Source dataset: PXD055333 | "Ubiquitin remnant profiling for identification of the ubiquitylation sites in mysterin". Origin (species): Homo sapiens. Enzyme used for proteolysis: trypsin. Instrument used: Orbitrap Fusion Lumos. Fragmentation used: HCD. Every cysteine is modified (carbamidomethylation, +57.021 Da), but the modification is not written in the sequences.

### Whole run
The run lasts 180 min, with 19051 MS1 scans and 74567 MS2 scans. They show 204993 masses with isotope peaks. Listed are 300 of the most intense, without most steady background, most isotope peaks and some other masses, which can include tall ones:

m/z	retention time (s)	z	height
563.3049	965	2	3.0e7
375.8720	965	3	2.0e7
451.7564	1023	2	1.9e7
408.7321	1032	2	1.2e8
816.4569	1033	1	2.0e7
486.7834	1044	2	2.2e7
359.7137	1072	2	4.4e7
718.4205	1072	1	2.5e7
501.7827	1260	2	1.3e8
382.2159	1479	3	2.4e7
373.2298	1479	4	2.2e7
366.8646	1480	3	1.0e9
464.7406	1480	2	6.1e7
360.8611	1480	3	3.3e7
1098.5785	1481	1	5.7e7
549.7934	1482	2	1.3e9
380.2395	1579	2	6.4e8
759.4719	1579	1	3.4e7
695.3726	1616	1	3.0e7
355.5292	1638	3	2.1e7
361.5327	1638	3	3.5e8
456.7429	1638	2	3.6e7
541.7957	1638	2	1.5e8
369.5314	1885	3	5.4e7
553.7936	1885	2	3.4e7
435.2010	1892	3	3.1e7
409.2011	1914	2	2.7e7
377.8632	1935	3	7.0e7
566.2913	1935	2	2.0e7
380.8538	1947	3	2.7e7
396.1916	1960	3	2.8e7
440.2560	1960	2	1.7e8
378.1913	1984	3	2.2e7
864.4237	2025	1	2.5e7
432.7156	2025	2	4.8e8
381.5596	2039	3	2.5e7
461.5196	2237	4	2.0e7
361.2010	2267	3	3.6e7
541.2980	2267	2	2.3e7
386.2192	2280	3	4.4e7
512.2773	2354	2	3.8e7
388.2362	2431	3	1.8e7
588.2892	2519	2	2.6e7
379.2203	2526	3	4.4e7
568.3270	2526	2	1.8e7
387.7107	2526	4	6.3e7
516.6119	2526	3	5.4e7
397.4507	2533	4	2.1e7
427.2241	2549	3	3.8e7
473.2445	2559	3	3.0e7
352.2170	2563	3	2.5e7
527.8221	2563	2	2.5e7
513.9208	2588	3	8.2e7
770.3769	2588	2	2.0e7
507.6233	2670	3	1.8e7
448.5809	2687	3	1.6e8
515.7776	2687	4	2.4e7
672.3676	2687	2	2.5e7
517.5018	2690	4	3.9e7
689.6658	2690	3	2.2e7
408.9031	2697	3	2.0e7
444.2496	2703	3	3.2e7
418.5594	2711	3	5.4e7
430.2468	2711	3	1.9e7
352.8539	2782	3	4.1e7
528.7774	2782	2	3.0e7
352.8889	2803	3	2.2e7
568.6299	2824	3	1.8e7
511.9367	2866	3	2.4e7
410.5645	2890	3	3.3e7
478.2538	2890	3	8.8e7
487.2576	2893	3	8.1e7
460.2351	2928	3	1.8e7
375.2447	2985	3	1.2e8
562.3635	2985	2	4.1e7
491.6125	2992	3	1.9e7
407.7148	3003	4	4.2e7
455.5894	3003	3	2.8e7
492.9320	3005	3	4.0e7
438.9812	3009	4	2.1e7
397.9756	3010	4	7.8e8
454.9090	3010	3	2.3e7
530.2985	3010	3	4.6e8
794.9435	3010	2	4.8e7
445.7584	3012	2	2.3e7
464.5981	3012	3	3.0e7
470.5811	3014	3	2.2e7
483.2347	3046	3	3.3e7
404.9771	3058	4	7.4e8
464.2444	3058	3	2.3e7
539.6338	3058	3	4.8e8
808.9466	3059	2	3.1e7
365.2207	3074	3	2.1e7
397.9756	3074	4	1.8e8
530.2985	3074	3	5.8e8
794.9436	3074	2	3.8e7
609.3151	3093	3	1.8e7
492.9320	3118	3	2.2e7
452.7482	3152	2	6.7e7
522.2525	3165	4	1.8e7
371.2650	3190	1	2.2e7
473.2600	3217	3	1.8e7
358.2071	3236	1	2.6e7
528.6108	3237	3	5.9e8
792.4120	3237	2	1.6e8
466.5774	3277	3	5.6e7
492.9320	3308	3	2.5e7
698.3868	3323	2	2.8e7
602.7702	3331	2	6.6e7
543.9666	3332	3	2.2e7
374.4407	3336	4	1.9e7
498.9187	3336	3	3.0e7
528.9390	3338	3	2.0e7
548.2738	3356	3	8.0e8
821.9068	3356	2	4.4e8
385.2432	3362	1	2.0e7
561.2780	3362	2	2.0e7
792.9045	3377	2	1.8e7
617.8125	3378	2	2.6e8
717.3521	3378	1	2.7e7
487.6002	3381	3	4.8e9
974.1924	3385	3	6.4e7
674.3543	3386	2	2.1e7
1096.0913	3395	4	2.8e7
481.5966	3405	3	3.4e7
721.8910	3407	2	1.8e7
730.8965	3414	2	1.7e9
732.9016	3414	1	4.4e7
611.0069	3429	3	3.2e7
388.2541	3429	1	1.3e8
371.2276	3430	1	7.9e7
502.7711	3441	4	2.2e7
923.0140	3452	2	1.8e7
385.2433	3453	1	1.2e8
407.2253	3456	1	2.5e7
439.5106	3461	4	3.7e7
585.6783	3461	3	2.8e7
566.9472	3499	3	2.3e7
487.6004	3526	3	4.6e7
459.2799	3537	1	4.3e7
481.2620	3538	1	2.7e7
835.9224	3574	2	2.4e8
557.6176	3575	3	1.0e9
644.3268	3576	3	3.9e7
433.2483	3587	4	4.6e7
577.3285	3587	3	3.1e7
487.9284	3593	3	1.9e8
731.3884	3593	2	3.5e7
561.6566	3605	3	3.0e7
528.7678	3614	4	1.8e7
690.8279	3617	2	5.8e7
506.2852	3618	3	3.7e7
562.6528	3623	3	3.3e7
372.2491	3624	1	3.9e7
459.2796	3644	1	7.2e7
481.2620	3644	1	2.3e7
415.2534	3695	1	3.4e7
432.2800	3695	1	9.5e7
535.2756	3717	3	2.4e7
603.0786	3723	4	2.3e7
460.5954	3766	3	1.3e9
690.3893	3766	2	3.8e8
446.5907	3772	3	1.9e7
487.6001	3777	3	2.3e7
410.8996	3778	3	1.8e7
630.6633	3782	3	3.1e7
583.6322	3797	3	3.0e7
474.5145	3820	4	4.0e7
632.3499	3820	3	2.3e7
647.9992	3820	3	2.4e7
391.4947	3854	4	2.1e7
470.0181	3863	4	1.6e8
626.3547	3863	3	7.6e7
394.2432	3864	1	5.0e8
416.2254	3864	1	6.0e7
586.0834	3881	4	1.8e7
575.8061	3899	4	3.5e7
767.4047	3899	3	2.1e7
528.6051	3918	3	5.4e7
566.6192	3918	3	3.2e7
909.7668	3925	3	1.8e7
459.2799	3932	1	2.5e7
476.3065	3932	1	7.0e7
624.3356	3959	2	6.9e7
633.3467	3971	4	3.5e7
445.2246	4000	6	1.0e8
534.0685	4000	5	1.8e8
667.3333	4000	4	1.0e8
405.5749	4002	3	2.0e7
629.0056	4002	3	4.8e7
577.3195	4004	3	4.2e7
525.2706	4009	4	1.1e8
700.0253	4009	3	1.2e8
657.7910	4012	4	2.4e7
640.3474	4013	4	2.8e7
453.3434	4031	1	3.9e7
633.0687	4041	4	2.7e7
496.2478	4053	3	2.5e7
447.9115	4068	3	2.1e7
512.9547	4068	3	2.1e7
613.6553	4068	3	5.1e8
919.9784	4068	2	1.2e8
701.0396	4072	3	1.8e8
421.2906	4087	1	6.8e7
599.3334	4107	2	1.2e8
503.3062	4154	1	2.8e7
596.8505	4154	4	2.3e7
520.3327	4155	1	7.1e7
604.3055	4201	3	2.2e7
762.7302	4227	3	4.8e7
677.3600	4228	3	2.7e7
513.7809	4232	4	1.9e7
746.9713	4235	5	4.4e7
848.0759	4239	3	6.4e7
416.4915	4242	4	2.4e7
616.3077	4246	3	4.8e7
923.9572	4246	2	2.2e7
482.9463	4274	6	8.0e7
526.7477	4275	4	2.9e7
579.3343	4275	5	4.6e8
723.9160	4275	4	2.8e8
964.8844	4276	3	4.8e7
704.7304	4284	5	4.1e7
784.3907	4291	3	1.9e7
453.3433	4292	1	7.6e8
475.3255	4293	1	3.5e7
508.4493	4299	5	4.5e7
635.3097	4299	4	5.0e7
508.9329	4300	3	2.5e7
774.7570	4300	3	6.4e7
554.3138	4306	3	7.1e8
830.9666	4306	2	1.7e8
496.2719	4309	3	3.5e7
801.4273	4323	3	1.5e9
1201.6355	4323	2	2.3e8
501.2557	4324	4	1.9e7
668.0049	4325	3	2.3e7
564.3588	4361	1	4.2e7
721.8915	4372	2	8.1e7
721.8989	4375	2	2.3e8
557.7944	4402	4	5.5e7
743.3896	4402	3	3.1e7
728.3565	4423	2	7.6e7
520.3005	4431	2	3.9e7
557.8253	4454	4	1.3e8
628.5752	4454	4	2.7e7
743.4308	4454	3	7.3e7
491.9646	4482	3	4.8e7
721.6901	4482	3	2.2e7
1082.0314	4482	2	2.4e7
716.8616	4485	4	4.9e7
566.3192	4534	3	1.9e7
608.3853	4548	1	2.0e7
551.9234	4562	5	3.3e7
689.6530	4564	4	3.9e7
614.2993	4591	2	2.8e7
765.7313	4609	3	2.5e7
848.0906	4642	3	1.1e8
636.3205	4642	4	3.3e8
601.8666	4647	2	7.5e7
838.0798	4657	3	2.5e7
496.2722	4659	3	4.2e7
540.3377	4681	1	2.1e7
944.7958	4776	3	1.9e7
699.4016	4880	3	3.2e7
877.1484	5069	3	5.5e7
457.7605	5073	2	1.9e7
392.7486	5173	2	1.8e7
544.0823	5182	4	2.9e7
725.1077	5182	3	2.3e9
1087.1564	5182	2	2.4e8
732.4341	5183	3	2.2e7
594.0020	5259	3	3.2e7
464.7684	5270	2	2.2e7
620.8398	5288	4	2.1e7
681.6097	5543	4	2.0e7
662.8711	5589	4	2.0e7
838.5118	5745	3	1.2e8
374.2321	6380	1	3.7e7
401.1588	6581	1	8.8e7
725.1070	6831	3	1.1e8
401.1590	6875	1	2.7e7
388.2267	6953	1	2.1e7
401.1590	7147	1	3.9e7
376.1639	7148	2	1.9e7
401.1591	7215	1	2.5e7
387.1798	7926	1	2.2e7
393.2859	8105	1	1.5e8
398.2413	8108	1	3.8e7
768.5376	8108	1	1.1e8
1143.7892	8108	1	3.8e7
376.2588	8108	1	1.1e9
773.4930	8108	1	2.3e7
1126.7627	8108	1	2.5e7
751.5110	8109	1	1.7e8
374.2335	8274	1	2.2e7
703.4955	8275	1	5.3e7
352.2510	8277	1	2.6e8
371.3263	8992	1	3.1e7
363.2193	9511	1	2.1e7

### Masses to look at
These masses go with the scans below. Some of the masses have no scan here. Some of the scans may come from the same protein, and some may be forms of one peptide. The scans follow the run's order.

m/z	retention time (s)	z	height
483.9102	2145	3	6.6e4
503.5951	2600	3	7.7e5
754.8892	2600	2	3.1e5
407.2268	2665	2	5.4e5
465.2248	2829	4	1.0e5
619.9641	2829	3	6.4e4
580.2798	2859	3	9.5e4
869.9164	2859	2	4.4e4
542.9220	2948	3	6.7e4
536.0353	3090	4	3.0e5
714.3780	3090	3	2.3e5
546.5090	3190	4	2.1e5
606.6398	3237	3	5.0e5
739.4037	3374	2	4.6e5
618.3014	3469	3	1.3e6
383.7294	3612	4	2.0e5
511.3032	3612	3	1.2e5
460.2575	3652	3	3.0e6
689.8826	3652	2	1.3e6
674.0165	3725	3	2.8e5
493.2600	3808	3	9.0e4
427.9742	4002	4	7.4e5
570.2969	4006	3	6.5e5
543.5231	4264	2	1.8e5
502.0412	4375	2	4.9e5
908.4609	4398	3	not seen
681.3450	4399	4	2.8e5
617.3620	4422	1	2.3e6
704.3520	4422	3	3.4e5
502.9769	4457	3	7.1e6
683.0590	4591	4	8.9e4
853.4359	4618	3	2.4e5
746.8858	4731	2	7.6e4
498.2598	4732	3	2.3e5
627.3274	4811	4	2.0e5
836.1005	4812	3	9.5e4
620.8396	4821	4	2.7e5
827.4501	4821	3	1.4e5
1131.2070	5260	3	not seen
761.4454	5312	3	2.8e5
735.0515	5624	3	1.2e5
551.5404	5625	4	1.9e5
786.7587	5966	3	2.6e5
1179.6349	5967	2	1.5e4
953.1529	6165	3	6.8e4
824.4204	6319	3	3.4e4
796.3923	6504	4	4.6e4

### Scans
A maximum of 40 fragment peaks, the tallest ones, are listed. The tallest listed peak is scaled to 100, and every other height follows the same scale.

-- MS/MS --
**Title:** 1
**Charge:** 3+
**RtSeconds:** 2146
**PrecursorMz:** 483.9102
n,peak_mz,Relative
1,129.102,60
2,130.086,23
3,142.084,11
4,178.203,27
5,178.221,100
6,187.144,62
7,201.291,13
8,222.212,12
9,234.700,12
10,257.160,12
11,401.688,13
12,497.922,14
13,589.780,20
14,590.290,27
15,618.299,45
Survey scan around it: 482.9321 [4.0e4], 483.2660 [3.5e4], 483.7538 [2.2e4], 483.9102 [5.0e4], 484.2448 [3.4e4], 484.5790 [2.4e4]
Annotation: 590.290 (y4), 618.299 (y8 2+), 129.102 (y1-H2O), 130.086 (y1-NH3), 187.144 (a2)
Likeliest peptide: TIK[GG]DCKWQEK
Reliability: toss-up

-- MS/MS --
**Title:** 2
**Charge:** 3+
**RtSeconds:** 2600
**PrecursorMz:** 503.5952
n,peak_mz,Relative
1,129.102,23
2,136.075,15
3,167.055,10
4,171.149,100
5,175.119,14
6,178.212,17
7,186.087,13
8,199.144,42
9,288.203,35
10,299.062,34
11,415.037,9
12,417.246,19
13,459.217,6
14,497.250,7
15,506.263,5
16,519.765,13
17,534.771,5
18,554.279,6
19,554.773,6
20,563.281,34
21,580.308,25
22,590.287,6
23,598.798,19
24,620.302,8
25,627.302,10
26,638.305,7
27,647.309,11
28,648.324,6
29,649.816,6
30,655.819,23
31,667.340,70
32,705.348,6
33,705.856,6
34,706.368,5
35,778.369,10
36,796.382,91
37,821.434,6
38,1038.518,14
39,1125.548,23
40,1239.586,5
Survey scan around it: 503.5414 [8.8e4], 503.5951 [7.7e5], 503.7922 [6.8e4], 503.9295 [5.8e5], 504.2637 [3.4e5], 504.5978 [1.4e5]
Annotation: 175.119 (y1 +R), 288.203 (y2 +L), 417.246 (y3 +E), 580.308 (y4 +Y), 667.340 (y5 +S), 796.382 (y6 +E), 1038.518 (y7 +K[GG]), 519.765 (y7 2+), 1125.548 (y8 +S), 563.281 (y8 2+), 1239.586 (y9 +N), 620.302 (y9 2+), 655.819 (y10 2+ +A), 705.348 (y11 2+ +V), 199.144 (b2 +VV), 778.369 (y6-H2O), 554.279 (y8-H2O 2+), 647.309 (y10-NH3 2+), 171.149 (a2), 186.087 (AN internal), 459.217 (SK[GG]E internal), 136.075 (imm Y)
Likeliest peptide: VVANSK[GG]ESYELR
Reliability: near certain

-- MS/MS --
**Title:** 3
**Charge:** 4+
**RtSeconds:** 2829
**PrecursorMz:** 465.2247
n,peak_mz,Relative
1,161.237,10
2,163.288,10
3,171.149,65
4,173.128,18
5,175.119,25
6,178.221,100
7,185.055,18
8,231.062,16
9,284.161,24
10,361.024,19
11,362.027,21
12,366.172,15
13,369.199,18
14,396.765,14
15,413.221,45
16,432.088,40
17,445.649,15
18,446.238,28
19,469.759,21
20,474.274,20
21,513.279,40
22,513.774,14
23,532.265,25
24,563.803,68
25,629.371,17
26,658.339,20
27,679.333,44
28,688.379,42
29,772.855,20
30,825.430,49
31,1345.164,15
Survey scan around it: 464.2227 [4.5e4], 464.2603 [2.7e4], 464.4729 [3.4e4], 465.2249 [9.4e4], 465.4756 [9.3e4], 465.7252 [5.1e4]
Annotation: 175.119 (y1 +R), 446.238 (y4 +AAE), 688.379 (y5 +K[GG]), 825.430 (y6 +H), 413.221 (y6 2+), 469.759 (y7 2+ +L), 513.279 (y8 2+ +S), 563.803 (y9 2+ +T), 772.855 (y13 2+), 171.149 (a2), 231.062 (DD internal)
Likeliest peptide: VVDDDGMTSLHK[GG]AAER
Reliability: near certain

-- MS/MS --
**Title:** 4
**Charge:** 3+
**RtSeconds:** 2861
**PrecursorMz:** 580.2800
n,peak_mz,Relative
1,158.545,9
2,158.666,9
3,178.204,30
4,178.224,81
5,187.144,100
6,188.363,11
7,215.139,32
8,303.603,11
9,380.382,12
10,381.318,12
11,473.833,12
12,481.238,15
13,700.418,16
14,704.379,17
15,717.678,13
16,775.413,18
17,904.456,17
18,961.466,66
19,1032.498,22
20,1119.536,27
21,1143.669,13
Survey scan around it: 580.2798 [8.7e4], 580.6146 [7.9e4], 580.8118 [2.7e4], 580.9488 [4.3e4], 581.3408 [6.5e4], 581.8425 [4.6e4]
Annotation: 775.413 (y5), 904.456 (y6 +E), 961.466 (y7 +G), 481.238 (y7 2+), 1032.498 (y8 +A), 1119.536 (y9 +S), 215.139 (b2 +TL), 187.144 (a2)
Likeliest peptide: TLEEFSAGEQK[GG]TER
Reliability: very likely

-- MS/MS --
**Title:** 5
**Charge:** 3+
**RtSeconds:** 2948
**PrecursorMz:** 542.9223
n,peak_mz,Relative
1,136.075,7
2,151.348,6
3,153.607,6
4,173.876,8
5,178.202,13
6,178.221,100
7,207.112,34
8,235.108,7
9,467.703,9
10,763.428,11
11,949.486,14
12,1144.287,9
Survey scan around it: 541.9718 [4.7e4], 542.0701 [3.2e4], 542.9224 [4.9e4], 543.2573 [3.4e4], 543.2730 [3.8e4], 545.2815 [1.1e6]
Annotation: 763.428 (y5), 949.486 (y7 +GE), 235.108 (b2 +SF), 207.112 (a2)
Likeliest peptide: SFANEEGEAQK[GG]FR
Reliability: very likely

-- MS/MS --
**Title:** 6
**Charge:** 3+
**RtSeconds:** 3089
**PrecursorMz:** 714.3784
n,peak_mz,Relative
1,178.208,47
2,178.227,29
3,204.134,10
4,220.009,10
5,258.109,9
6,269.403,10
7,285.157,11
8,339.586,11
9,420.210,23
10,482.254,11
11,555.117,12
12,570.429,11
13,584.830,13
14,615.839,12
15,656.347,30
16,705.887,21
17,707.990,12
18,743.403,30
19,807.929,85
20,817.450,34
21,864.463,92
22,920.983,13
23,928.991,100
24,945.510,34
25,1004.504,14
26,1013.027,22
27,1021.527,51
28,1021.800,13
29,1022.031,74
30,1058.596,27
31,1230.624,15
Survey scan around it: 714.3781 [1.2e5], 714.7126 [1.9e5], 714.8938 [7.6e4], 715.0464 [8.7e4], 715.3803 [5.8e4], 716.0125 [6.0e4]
Annotation: 204.134 (y2 +GK), 420.210 (y4 +SE), 1230.624 (y11), 743.403 (y13 2+ +VR), 807.929 (y14 2+ +E), 864.463 (y15 2+ +I), 928.991 (y16 2+ +E), 1021.527 (y18 2+ +GQ), 285.157 (b3 +VGQ), 1013.027 (y18-NH3 2+), 258.109 (QE internal), 1022.031 (y18 2+ isotope)
Likeliest peptide: VGQEIEVRPGIVSK[GG]DSEGK
Reliability: very likely

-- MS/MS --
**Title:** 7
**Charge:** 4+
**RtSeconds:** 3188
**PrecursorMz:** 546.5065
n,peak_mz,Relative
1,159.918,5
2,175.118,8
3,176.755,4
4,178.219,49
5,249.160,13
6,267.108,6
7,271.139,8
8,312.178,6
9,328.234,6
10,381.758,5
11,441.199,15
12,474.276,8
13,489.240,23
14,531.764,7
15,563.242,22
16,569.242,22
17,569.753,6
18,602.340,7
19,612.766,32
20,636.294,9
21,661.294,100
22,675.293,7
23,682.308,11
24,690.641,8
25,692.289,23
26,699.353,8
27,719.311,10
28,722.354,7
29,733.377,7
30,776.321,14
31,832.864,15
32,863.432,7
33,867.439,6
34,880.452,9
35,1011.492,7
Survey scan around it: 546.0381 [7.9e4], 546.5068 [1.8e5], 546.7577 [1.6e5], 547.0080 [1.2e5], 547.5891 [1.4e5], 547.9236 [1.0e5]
Annotation: 175.118 (y1 +R), 489.240 (y7 2+), 569.242 (y8 2+ +C), 612.766 (y9 2+ +S), 661.294 (y10 2+ +P), 441.199 (y10 3+), 776.321 (y12 2+ +DD), 832.864 (y13 2+ +L), 636.294 (y14 3+ +K[GG]), 690.641 (y15 3+ +Y), 249.160 (a2)
Likeliest peptide: IYK[GG]LDDPSCPRPECYR
Reliability: near certain

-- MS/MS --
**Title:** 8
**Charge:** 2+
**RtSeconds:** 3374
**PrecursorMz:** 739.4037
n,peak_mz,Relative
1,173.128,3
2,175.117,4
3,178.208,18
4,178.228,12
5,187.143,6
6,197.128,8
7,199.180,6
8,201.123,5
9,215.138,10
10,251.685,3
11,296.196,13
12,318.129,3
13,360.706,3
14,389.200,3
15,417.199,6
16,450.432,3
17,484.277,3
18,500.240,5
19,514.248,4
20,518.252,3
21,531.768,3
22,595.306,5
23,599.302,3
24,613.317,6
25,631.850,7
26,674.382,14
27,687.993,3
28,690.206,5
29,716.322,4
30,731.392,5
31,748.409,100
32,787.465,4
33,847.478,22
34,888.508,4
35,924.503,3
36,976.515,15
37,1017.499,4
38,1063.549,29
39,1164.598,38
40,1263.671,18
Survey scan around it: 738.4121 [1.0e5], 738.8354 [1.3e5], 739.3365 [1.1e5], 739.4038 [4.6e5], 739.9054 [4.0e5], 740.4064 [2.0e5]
Annotation: 175.117 (y1 +R), 748.409 (y5), 847.478 (y6 +V), 976.515 (y7 +E), 1063.549 (y8 +S), 1164.598 (y9 +T), 1263.671 (y10 +V), 215.138 (b2 +IT), 731.392 (y5-NH3), 197.128 (b2-H2O), 296.196 (b3-H2O), 484.277 (b5-H2O), 613.317 (b6-H2O), 187.143 (a2), 173.128 (TV-CO internal), 201.123 (TV internal), 318.129 (TSE internal), 389.200 (TVTS internal), 417.199 (VTSE internal)
Likeliest peptide: ITVTSEVPFSK[GG]R
Reliability: near certain

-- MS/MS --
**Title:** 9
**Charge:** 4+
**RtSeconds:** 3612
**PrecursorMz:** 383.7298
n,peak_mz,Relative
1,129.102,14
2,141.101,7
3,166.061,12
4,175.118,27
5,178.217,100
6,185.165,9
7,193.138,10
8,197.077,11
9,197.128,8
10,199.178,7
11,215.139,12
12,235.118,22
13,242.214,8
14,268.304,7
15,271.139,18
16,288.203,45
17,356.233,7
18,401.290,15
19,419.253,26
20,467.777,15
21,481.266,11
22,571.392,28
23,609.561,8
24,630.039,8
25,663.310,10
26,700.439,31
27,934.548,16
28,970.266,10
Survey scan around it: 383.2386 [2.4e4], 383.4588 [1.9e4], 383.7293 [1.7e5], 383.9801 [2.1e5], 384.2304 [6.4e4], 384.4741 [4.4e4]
Annotation: 175.118 (y1 +R), 288.203 (y2 +L), 401.290 (y3 +L), 571.392 (y5 +GL), 700.439 (y6 +E), 419.253 (y7 2+ +H), 934.548 (y8 +P), 467.777 (y8 2+), 356.233 (b2 +LK[GG]), 481.266 (b7 2+), 235.118 (PH internal)
Likeliest peptide: LK[GG]LEPHEGLLLR
Reliability: near certain

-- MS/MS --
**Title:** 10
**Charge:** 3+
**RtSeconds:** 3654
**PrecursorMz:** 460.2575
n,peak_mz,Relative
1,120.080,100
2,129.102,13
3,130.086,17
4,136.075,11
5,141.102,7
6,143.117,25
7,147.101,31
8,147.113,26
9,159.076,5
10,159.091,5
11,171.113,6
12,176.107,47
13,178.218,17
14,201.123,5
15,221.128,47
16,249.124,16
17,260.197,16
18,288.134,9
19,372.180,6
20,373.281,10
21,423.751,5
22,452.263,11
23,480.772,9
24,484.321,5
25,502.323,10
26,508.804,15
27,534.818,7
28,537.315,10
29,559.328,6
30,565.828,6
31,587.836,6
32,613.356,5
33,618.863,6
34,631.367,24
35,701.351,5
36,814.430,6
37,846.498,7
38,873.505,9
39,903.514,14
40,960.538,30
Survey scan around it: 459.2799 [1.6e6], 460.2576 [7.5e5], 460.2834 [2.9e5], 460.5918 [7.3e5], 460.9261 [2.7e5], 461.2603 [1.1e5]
Annotation: 147.113 (y1 +K), 260.197 (y2 +L), 373.281 (y3 +L), 502.323 (y4 +E), 631.367 (y5 +E), 873.505 (y6 +K[GG]), 960.538 (y7 +S), 480.772 (y7 2+), 537.315 (y8 2+ +L), 565.828 (y9 2+ +G), 249.124 (b2 +FT), 129.102 (y1-H2O), 130.086 (y1-NH3), 613.356 (y5-H2O), 288.134 (b3-H2O), 221.128 (a2), 143.117 (GL-CO internal), 159.076 (TG internal), 171.113 (GL internal), 201.123 (LS internal), 372.180 (EEL internal), 120.080 (imm F)
Likeliest peptide: FTGLSK[GG]EELLK
Reliability: near certain

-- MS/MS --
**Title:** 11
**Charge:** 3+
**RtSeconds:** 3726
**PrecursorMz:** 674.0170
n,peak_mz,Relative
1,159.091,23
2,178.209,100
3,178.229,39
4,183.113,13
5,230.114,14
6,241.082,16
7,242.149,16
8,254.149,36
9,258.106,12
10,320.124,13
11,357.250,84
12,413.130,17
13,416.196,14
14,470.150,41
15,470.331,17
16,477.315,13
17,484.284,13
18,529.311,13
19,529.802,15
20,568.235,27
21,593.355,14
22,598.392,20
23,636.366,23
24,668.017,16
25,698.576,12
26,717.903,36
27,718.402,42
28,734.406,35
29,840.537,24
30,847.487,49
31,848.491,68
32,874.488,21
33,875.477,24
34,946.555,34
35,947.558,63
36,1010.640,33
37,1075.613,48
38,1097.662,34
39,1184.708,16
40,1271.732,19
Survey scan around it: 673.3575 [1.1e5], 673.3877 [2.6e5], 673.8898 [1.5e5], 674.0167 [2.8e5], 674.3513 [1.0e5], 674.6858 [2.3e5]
Annotation: 357.250 (y3 +PIK), 470.331 (y4 +I), 598.392 (y5 +Q), 840.537 (y6 +K[GG]), 477.315 (y7 2+ +L), 1010.640 (y8 +G), 1097.662 (y9 +S), 1184.708 (y10 +S), 1271.732 (y11 +S), 636.366 (y11 2+), 717.903 (y12 2+ +Y), 258.106 (b2 +QE), 241.082 (b2-NH3), 413.130 (b4-NH3), 470.150 (b5-NH3), 568.235 (b6-H2O), 230.114 (a2), 668.017 (precursor-H2O 3+), 718.402 (y12 2+ isotope)
Likeliest peptide: QEDGGVYSSSGLK[GG]QIPIK
Reliability: near certain

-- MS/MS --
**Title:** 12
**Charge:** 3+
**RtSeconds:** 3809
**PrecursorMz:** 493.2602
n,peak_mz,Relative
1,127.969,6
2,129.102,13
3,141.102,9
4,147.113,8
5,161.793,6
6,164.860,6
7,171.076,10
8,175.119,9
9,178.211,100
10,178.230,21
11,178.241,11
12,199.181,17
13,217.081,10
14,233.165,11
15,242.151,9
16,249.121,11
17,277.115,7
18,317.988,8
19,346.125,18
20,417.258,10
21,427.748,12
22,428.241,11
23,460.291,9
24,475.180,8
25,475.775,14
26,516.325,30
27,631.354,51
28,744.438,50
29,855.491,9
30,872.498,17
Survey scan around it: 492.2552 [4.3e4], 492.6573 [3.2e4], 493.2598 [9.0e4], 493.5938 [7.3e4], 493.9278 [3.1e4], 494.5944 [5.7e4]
Annotation: 175.119 (y1 +R), 417.258 (y2 +K[GG]), 516.325 (y3 +V), 631.354 (y4 +D), 744.438 (y5 +L), 872.498 (y6 +Q), 217.081 (b2 +TD), 346.125 (b3 +E), 427.748 (y6-H2O 2+), 428.241 (y6-NH3 2+), 475.180 (b4-H2O), 242.151 (LQ internal)
Likeliest peptide: TDEFLQLDVK[GG]R
Reliability: near certain

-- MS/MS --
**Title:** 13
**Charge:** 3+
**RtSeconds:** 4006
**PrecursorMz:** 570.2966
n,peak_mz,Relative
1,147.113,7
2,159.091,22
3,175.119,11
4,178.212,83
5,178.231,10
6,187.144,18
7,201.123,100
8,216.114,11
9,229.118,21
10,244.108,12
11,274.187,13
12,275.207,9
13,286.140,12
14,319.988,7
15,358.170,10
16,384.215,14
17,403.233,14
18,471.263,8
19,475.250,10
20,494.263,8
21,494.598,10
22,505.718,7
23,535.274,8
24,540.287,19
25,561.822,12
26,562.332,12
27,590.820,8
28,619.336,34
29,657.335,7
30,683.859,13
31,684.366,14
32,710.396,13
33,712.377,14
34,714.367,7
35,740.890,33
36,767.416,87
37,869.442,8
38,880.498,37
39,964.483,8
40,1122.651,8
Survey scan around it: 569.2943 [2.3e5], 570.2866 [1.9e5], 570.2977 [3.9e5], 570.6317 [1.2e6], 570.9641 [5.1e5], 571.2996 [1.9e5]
Annotation: 175.119 (y1 +R), 274.187 (y2 +V), 403.233 (y3 +E), 540.287 (y4 +H), 710.396 (y6 +GL), 767.416 (y7 +G), 384.215 (y7 2+), 880.498 (y8 +I), 1122.651 (y9 +K[GG]), 561.822 (y9 2+), 619.336 (y10 2+ +D), 712.377 (y11 2+ +W), 475.250 (y11 3+), 740.890 (y12 2+ +G), 494.263 (y12 3+), 229.118 (b2 +DL), 286.140 (b3 +G), 201.123 (a2), 216.114 (GW-CO internal), 244.108 (GW internal), 358.170 (DK[GG] internal), 657.335 (WDK[GG]I internal), 159.091 (imm W), 494.598 (y12 3+ isotope)
Likeliest peptide: DLGWDK[GG]IGGLHEVR
Reliability: near certain

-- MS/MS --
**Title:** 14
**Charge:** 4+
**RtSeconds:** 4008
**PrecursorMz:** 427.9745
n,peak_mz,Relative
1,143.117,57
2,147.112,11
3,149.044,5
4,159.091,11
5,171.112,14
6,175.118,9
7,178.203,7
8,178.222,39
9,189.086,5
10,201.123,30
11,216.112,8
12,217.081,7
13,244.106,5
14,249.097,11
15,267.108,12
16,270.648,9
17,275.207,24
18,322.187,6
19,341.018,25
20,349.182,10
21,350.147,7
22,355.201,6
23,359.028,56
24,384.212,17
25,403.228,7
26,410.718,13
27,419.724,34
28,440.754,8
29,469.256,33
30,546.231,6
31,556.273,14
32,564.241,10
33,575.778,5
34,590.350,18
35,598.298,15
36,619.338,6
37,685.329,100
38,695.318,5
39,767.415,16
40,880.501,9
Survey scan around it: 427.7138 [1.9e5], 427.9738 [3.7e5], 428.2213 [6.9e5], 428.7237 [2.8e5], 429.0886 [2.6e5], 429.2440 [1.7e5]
The same neutral mass as scan 13, at another charge and at about the same time. Recurring here: that scan's y1, y3, y7, y7 2+, y8 and y10 2+.
Annotation: 175.118 (y1 +R), 403.228 (y3 +EV), 270.648 (y4 2+ +H), 767.415 (y7 +GGL), 384.212 (y7 2+), 880.501 (y8 +I), 440.754 (y8 2+), 619.338 (y10 2+ +DK[GG]), 201.123 (a2), 159.091 (imm W)
Likeliest peptide: DLGWDK[GG]IGGLHEVR
Reliability: very likely

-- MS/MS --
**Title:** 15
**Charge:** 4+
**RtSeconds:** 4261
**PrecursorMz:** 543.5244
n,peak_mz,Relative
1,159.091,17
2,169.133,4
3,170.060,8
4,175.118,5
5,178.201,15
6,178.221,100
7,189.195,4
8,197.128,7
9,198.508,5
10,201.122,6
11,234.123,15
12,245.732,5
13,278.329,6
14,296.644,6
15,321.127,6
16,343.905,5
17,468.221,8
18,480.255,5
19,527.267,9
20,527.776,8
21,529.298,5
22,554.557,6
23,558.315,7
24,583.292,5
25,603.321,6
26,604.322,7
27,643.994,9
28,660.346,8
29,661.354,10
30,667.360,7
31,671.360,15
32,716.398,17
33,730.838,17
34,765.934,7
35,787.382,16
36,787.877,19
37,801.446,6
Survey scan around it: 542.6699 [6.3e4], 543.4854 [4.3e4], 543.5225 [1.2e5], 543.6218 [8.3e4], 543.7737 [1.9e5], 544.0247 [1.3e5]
Annotation: no ion series assigned
Likeliest peptide: none found

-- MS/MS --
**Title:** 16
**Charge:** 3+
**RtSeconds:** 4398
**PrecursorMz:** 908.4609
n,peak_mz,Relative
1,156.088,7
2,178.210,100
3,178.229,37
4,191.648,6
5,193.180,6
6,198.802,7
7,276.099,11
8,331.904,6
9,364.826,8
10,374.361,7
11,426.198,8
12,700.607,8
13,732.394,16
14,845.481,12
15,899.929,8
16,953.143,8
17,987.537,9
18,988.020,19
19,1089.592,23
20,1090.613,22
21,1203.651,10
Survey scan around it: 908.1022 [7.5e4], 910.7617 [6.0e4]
Annotation: 732.394 (y7), 845.481 (y8 +L), 1089.592 (y10 +PF), 1203.651 (y11 +N)
Likeliest peptide: SYENQKPPFDAK[GG]NPFLAAVTTNR as its M+1 isotope
Reliability: toss-up
Lower-ranked matches: SYENQK[GG]PPFDAKNPFLAAVTTNR as its M+1 isotope, long shot
Too few site-determining ions to place the modification firmly.

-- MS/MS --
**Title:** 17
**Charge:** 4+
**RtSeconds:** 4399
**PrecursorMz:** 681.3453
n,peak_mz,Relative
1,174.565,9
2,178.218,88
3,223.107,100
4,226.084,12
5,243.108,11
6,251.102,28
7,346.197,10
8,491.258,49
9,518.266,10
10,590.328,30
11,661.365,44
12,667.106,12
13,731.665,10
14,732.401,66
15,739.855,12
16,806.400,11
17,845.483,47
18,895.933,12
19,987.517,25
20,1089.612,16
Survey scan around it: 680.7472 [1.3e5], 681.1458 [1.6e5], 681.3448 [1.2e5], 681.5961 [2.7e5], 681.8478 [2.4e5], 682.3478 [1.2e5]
Annotation: 491.258 (y4), 590.328 (y5 +V), 661.365 (y6 +A), 732.401 (y7 +A), 845.483 (y8 +L), 1089.612 (y10 +PF), 251.102 (b2 +SY), 223.107 (a2), 243.108 (NQ internal)
Likeliest peptide: SYENQKPPFDAK[GG]NPFLAAVTTNR
Reliability: toss-up
Lower-ranked matches: SYENQK[GG]PPFDAKNPFLAAVTTNR, long shot
Too few site-determining ions to place the modification firmly.

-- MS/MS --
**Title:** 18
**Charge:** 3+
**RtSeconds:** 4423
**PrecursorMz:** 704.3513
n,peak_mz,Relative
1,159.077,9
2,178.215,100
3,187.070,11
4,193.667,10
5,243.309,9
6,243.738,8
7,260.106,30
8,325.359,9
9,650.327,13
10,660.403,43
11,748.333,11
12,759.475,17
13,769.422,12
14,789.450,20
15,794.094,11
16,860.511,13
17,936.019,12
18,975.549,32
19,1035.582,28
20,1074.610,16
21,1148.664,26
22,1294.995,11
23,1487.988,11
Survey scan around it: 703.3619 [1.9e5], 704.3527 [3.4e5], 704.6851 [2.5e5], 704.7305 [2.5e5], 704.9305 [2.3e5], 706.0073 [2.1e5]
Annotation: 660.403 (y5), 759.475 (y6 +V), 860.511 (y7 +T), 975.549 (y8 +D), 1074.610 (y9 +V), 769.422 (y13 2+), 187.070 (b2 +GE), 159.077 (a2)
Likeliest peptide: GENSWFSTQVDTVATK[GG]VK
Reliability: very likely

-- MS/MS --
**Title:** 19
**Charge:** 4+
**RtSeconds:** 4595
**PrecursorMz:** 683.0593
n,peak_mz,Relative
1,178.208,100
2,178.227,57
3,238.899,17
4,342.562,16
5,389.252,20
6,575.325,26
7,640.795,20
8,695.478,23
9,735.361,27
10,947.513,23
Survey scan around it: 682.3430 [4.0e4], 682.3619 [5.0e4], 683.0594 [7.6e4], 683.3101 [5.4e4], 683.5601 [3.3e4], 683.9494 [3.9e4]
Annotation: 389.252 (y2 +K[GG]K), 575.325 (y3 +W), 735.361 (y4 +C)
Likeliest peptide: MPCPQGCPESLHELMNLCWK[GG]K
Reliability: toss-up

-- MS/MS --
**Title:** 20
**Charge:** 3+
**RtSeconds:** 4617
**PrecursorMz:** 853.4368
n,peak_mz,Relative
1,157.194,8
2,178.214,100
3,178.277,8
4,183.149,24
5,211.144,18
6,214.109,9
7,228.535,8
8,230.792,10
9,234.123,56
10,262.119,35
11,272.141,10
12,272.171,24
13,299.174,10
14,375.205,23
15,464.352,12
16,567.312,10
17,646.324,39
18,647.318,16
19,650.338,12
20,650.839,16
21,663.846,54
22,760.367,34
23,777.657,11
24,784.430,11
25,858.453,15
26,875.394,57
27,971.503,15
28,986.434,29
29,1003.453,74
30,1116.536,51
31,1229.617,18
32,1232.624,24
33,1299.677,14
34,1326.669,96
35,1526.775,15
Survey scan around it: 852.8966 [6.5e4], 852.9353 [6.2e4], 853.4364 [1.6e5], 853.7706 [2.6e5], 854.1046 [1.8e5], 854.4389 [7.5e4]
Annotation: 646.324 (y5), 760.367 (y6 +N), 875.394 (y7 +D), 1003.453 (y8 +Q), 1116.536 (y9 +I), 1229.617 (y10 +L), 1326.669 (y11 +P), 663.846 (y11 2+), 1526.775 (y13 +AE), 262.119 (b2 +NF), 375.205 (b3 +L), 1232.624 (b10), 986.434 (y8-NH3), 234.123 (a2), 183.149 (PL-CO internal), 211.144 (PL internal), 299.174 (VQA internal), 567.312 (PLIQD internal)
Likeliest peptide: NFLSK[GG]TVQAEPLIQDNPECLK
Reliability: near certain

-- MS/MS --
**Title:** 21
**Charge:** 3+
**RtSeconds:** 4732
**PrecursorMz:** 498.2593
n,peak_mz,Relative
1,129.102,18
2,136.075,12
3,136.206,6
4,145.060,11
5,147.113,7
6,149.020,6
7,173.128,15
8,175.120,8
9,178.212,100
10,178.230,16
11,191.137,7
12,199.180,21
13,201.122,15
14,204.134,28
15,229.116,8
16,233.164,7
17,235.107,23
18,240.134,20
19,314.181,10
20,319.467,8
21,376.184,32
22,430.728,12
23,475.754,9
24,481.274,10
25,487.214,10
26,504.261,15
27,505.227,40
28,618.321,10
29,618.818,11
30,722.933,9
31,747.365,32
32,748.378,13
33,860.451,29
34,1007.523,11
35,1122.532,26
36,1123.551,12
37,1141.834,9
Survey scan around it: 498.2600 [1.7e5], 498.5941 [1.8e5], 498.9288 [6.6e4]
Annotation: 147.113 (y1 +K), 204.134 (y2 +G), 376.184 (y4 +GD), 505.227 (y5 +E), 747.365 (y6 +K[GG]), 860.451 (y7 +L), 430.728 (y7 2+), 1007.523 (y8 +F), 504.261 (y8 2+), 1122.532 (y9 +D), 618.321 (y10 2+ +L), 145.060 (b2 +GS), 129.102 (y1-H2O), 487.214 (y5-H2O), 240.134 (b3-H2O), 173.128 (SL-CO internal), 201.122 (SL internal), 618.818 (y10 2+ isotope)
Likeliest peptide: GSLLDFLK[GG]EGDGK
Reliability: near certain

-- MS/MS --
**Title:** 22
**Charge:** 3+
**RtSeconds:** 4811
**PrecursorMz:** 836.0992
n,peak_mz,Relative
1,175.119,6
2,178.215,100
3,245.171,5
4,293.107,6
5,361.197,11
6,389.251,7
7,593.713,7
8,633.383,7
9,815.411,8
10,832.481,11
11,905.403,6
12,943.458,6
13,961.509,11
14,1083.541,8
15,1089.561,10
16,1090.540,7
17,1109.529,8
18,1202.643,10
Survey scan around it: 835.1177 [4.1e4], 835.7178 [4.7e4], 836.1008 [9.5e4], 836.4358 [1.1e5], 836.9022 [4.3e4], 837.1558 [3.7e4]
Annotation: 389.251 (y2 +K[GG]K), 633.383 (y4 +IM), 832.481 (y6 +AQ), 961.509 (y7 +E), 1089.561 (y8 +Q), 1202.643 (y9 +L), 815.411 (y13-NH3 2+)
Likeliest peptide: TLKPGTMMPEAFLQEAQIMK[GG]K
Reliability: very likely

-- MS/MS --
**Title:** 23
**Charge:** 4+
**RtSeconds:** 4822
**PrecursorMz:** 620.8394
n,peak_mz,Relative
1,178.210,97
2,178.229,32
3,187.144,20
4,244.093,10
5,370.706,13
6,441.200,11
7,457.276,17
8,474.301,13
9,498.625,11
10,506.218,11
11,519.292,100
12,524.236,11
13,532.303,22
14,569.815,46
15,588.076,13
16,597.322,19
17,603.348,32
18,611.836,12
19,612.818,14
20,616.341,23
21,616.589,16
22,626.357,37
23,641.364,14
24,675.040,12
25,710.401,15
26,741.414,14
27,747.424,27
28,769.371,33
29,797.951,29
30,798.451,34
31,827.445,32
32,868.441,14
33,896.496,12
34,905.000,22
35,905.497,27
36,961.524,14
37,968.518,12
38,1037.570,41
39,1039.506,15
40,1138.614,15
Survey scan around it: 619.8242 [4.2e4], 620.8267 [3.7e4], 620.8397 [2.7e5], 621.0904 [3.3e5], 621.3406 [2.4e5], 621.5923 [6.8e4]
Annotation: 474.301 (y4), 603.348 (y5 +E), 370.706 (y6 2+ +H), 827.445 (y7 +S), 1037.570 (y9 +PL), 519.292 (y9 2+), 1138.614 (y10 +T), 569.815 (y10 2+), 626.357 (y11 2+ +L), 747.424 (y12 2+ +K[GG]), 498.625 (y12 3+), 797.951 (y13 2+ +T), 532.303 (y13 3+), 905.000 (y15 2+ +DV), 641.364 (y16 3+ +L), 675.040 (y17 3+ +T), 244.093 (b2 +QD), 457.276 (y4-NH3), 896.496 (y15-NH3 2+), 441.200 (b4-NH3), 769.371 (b7-H2O), 868.441 (b8-H2O), 616.341 (precursor-H2O 4+), 616.589 (precursor-NH3 4+), 798.451 (y13 2+ isotope), 905.497 (y15 2+ isotope)
Likeliest peptide: QDLTTLDVTK[GG]LTPLSHEVISR
Reliability: near certain

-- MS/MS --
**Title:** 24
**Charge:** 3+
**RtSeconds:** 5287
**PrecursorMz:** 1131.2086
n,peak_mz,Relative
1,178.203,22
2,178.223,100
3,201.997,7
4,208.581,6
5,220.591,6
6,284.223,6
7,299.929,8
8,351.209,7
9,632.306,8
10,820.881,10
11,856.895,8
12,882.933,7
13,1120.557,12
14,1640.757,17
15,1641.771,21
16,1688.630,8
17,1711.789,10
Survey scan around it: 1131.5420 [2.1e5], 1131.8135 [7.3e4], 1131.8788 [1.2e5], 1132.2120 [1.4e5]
Annotation: 1640.757 (y14), 820.881 (y14 2+), 1711.789 (y15 +A), 1120.557 (b10), 632.306 (PSNYVA internal), 1641.771 (y14 isotope)
Likeliest peptide: SIATGK[GG]N[Deamidated]GYIPSNYVAPADSIQAEEWYFGK
Reliability: toss-up

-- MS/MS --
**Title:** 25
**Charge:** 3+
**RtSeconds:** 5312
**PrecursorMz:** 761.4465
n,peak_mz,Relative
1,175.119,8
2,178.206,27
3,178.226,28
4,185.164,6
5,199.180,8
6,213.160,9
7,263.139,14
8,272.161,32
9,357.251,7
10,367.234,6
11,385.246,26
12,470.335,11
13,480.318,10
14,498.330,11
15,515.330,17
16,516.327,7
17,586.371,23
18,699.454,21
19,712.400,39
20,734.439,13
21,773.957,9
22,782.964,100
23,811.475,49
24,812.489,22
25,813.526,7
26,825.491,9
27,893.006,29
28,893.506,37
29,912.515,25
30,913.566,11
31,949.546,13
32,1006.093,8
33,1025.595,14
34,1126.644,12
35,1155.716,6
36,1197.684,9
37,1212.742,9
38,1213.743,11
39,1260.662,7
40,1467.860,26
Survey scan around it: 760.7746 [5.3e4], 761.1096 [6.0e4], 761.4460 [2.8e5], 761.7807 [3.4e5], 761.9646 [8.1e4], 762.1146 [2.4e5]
Annotation: 175.119 (y1 +R), 515.330 (y5), 586.371 (y6 +A), 699.454 (y7 +L), 1155.716 (y10 +K[GG]TL), 1212.742 (y11 +G), 1467.860 (y14 +PGT), 734.439 (y14 2+), 782.964 (y15 2+ +P), 811.475 (y16 2+ +G), 893.006 (y17 2+ +Y), 949.546 (y18 2+ +L), 1006.093 (y19 2+ +L), 272.161 (b3 +TGI), 385.246 (b4 +L), 498.330 (b5 +L), 912.515 (b9), 773.957 (y15-H2O 2+), 367.234 (b4-H2O), 480.318 (b5-H2O), 357.251 (a4), 470.335 (a5), 185.164 (VI-CO internal), 213.160 (VI internal), 893.506 (y17 2+ isotope), 1213.743 (y11 isotope)
Likeliest peptide: TGILLYGPPGTGK[GG]TLLAGVIAR
Reliability: near certain

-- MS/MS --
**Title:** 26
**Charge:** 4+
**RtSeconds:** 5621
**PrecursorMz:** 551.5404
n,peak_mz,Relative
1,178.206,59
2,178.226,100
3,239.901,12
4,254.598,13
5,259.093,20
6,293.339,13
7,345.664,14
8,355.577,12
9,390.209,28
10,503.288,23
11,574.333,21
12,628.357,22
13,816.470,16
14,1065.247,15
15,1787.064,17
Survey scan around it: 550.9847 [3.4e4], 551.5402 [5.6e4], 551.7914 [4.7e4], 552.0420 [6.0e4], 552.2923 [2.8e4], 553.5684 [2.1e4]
Annotation: 390.209 (y3 +SQR), 503.288 (y4 +L), 574.333 (y5 +A), 816.470 (y6 +K[GG])
Likeliest peptide: MDKVGDALEEVLSK[GG]ALSQR
Reliability: toss-up

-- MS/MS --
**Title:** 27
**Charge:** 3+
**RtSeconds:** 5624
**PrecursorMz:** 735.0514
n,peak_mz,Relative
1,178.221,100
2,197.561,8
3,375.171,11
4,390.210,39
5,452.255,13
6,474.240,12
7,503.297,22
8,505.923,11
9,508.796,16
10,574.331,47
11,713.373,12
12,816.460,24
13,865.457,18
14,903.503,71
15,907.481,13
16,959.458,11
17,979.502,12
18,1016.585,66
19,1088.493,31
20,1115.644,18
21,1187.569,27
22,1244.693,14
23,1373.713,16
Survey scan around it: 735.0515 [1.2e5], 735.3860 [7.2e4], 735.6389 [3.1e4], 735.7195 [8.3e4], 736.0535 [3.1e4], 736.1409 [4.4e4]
Annotation: 390.210 (y3 +SQR), 503.297 (y4 +L), 574.331 (y5 +A), 816.460 (y6 +K[GG]), 903.503 (y7 +S), 452.255 (y7 2+), 1016.585 (y8 +L), 508.796 (y8 2+), 1115.644 (y9 +V), 1244.693 (y10 +E), 865.457 (y15 2+), 375.171 (b3 +MDK), 474.240 (b4 +V), 959.458 (b9), 1088.493 (b10 +E), 1187.569 (b11 +V), 907.481 (b16 2+)
Likeliest peptide: MDKVGDALEEVLSK[GG]ALSQR
Reliability: near certain

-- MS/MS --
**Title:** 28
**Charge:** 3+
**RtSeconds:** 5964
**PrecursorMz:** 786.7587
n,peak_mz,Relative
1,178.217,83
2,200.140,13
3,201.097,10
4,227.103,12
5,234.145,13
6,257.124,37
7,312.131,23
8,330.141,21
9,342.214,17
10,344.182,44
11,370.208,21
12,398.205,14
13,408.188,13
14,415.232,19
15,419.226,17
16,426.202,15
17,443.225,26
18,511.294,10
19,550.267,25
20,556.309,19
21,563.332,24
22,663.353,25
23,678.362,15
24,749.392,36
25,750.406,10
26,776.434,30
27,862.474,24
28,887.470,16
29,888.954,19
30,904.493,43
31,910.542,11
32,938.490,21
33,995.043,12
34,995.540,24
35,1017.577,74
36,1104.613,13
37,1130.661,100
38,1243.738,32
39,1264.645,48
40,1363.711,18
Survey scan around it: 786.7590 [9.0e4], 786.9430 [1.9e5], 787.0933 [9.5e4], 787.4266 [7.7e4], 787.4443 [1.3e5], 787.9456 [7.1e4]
Annotation: 563.332 (y5), 678.362 (y6 +D), 749.392 (y7 +A), 862.474 (y8 +I), 1104.613 (y9 +K[GG]), 1264.645 (y10 +C), 1363.711 (y11 +V), 888.954 (y15 2+), 938.490 (y16 2+ +V), 257.124 (b3 +AAN), 370.208 (b4 +I), 342.214 (y3-NH3), 750.406 (b8-H2O)
Likeliest peptide: AANILVGENLVCK[GG]IADFGLAR
Reliability: near certain

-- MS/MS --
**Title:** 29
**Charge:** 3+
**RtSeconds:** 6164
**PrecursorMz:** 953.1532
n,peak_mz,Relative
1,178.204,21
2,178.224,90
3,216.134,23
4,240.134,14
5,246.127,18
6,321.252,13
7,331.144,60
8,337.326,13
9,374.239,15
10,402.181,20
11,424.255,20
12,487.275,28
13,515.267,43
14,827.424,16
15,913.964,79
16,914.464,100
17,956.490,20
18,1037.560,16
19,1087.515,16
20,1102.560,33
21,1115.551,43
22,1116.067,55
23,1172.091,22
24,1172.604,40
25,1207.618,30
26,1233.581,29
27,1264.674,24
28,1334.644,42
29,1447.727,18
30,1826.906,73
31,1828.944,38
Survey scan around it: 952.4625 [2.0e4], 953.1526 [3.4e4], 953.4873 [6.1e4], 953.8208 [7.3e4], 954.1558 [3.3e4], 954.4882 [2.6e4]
Annotation: 827.424 (y7), 1102.560 (y9 +FQ), 1233.581 (y10 +M), 1334.644 (y11 +T), 1447.727 (y12 +I), 1826.906 (y16), 913.964 (y16 2+), 1115.551 (y20 2+), 1172.091 (y21 2+ +L), 1207.618 (y22 2+ +A), 331.144 (b3 +GIC), 515.267 (b5 +IA), 216.134 (SK internal), 914.464 (y16 2+ isotope)
Likeliest peptide: GICIALGMSKPPANITMFQFFSGIEK
Reliability: very likely

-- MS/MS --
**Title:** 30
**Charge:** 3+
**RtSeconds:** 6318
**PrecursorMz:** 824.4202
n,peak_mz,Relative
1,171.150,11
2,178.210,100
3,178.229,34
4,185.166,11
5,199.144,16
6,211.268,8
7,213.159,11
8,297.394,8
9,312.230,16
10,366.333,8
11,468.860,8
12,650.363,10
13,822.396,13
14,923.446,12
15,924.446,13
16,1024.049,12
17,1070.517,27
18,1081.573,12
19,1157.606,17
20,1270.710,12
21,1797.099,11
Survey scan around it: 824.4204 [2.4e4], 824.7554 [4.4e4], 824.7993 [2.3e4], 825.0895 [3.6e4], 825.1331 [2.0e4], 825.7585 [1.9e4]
Annotation: 822.396 (y7), 923.446 (y8 +T), 1070.517 (y9 +F), 199.144 (b2 +VV), 312.230 (b3 +L), 1157.606 (b11), 1270.710 (b12 +L), 924.446 (b17-NH3 2+), 171.150 (a2)
Likeliest peptide: VVLAAASHFFNLMFTTNMLESK
Reliability: very likely

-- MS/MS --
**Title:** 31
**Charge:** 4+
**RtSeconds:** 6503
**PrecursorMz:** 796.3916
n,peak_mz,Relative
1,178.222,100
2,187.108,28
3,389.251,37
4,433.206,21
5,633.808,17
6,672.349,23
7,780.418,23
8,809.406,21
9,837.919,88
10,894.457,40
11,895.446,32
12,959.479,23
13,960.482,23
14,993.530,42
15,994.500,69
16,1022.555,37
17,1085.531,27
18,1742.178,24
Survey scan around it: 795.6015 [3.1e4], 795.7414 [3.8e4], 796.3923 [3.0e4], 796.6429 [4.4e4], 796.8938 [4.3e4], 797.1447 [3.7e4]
Annotation: 389.251 (y2 +K[GG]K), 780.418 (y5 +DYI), 809.406 (y13 2+), 837.919 (y14 2+ +G), 894.457 (y15 2+ +L), 994.500 (y17 2+ +AE), 187.108 (a2)
Likeliest peptide: DVQNTFYDIVAELGAMEHAQAVDYIK[GG]K
Reliability: toss-up
Lower-ranked matches: DVQNTFYDIVAELGAMEHAQAVDYIKK[GG], long shot
Too few site-determining ions to place the modification firmly.

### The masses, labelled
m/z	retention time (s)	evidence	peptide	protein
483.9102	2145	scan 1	TIK[GG]DCKWQEK (uncertain)	LSM12, if the peptide is right
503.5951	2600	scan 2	VVANSK[GG]ESYELR	RPL22
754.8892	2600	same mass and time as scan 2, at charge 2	VVANSK[GG]ESYELR	RPL22
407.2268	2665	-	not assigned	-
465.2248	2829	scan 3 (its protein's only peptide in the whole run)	VVDDDGMTSLHK[GG]AAER	ANKRD39 (rests on one peptide)
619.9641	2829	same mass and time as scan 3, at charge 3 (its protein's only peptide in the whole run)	VVDDDGMTSLHK[GG]AAER	ANKRD39 (rests on one peptide)
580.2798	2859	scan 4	TLEEFSAGEQK[GG]TER	GADD45A
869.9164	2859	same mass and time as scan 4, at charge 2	TLEEFSAGEQK[GG]TER	GADD45A
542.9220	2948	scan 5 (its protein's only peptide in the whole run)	SFANEEGEAQK[GG]FR	TAP1 (rests on one peptide)
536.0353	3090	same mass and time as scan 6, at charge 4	VGQEIEVRPGIVSK[GG]DSEGK	EIF2S3
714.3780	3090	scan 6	VGQEIEVRPGIVSK[GG]DSEGK	EIF2S3
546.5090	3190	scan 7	IYK[GG]LDDPSCPRPECYR	EIF2S3
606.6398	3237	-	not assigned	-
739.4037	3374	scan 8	ITVTSEVPFSK[GG]R	RPL22
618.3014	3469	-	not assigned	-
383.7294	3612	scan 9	LK[GG]LEPHEGLLLR	SLC3A2
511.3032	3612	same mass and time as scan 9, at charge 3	LK[GG]LEPHEGLLLR	SLC3A2
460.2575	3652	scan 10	FTGLSK[GG]EELLK	SLC3A2
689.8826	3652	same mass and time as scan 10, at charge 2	FTGLSK[GG]EELLK	SLC3A2
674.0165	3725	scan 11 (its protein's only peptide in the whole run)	QEDGGVYSSSGLK[GG]QIPIK	FER (rests on one peptide)
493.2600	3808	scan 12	TDEFLQLDVK[GG]R	KLHL7
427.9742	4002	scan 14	DLGWDK[GG]IGGLHEVR	PEX1
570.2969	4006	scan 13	DLGWDK[GG]IGGLHEVR	PEX1
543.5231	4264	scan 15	not assigned	-
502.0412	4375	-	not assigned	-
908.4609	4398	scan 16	SYENQKPPFDAK[GG]NPFLAAVTTNR as its M+1 isotope (only a guess)	POR, if the peptide is right
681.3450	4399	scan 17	SYENQKPPFDAK[GG]NPFLAAVTTNR (site uncertain)	POR
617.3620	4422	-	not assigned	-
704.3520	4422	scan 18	GENSWFSTQVDTVATK[GG]VK	SLC3A2
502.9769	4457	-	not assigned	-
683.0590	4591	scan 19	MPCPQGCPESLHELMNLCWK[GG]K (uncertain)	YES1, if the peptide is right
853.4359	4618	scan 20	NFLSK[GG]TVQAEPLIQDNPECLK	KLHL7
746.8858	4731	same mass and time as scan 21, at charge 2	GSLLDFLK[GG]EGDGK	YES1
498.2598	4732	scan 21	GSLLDFLK[GG]EGDGK	YES1
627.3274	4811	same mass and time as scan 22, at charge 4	TLKPGTMMPEAFLQEAQIMK[GG]K	YES1
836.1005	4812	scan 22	TLKPGTMMPEAFLQEAQIMK[GG]K	YES1
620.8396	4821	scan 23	QDLTTLDVTK[GG]LTPLSHEVISR	EIF2S3 (or a close relative)
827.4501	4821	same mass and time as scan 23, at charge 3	QDLTTLDVTK[GG]LTPLSHEVISR	EIF2S3 (or a close relative)
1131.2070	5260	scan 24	SIATGK[GG]N[Deamidated]GYIPSNYVAPADSIQAEEWYFGK (uncertain)	YES1, if the peptide is right
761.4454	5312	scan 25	TGILLYGPPGTGK[GG]TLLAGVIAR	PEX1
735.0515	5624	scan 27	MDKVGDALEEVLSK[GG]ALSQR	GADD45A
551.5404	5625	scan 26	MDKVGDALEEVLSK[GG]ALSQR (uncertain)	GADD45A, if the peptide is right
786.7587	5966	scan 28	AANILVGENLVCK[GG]IADFGLAR	YES1
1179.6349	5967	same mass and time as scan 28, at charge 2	AANILVGENLVCK[GG]IADFGLAR	YES1
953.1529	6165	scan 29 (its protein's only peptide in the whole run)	GICIALGMSKPPANITMFQFFSGIEK	FAM98A (rests on one peptide)
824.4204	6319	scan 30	VVLAAASHFFNLMFTTNMLESK	KLHL7
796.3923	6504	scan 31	DVQNTFYDIVAELGAMEHAQAVDYIK[GG]K (only a guess)	POR, if the peptide is right

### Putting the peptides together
- Scans 2 and 8: 2 peptides of Large ribosomal subunit protein eL22 (RPL22, P35268). These scans cover residues 70-81 and 102-113 of its 128 residues.
- Scans 4 and 27: 2 peptides of Growth arrest and DNA damage-inducible protein GADD45 alpha (GADD45A, P24522). These scans cover residues 2-34 of its 165 residues. Scan 26 may belong here too.
- Scans 6, 7 and 23: 3 peptides of Eukaryotic translation initiation factor 2 subunit 3 (EIF2S3, P41091). These scans cover residues 18-38, 88-103 and 290-308 of its 472 residues. 1 of the peptides could also come from a close relative.
- Scans 9, 10 and 18: 3 peptides of Amino acid transporter heavy chain SLC3A2 (SLC3A2, P08195). These scans cover residues 161-171, 314-331 and 614-625 of its 630 residues.
- Scans 12, 20 and 30: 3 peptides of Kelch-like protein 7 (KLHL7, Q8IXQ5). These scans cover residues 60-81, 179-189 and 241-261 of its 586 residues.
- Scans 13, 14 and 25: 2 peptides of Peroxisomal ATPase PEX1 (PEX1, O43933). These scans cover residues 836-849 and 875-896 of its 1283 residues.
- Scans 21, 22 and 28: 3 peptides of Tyrosine-protein kinase Yes (YES1, P07947). These scans cover residues 306-326, 354-366 and 399-419 of its 543 residues. Scans 19 and 24 may belong here too.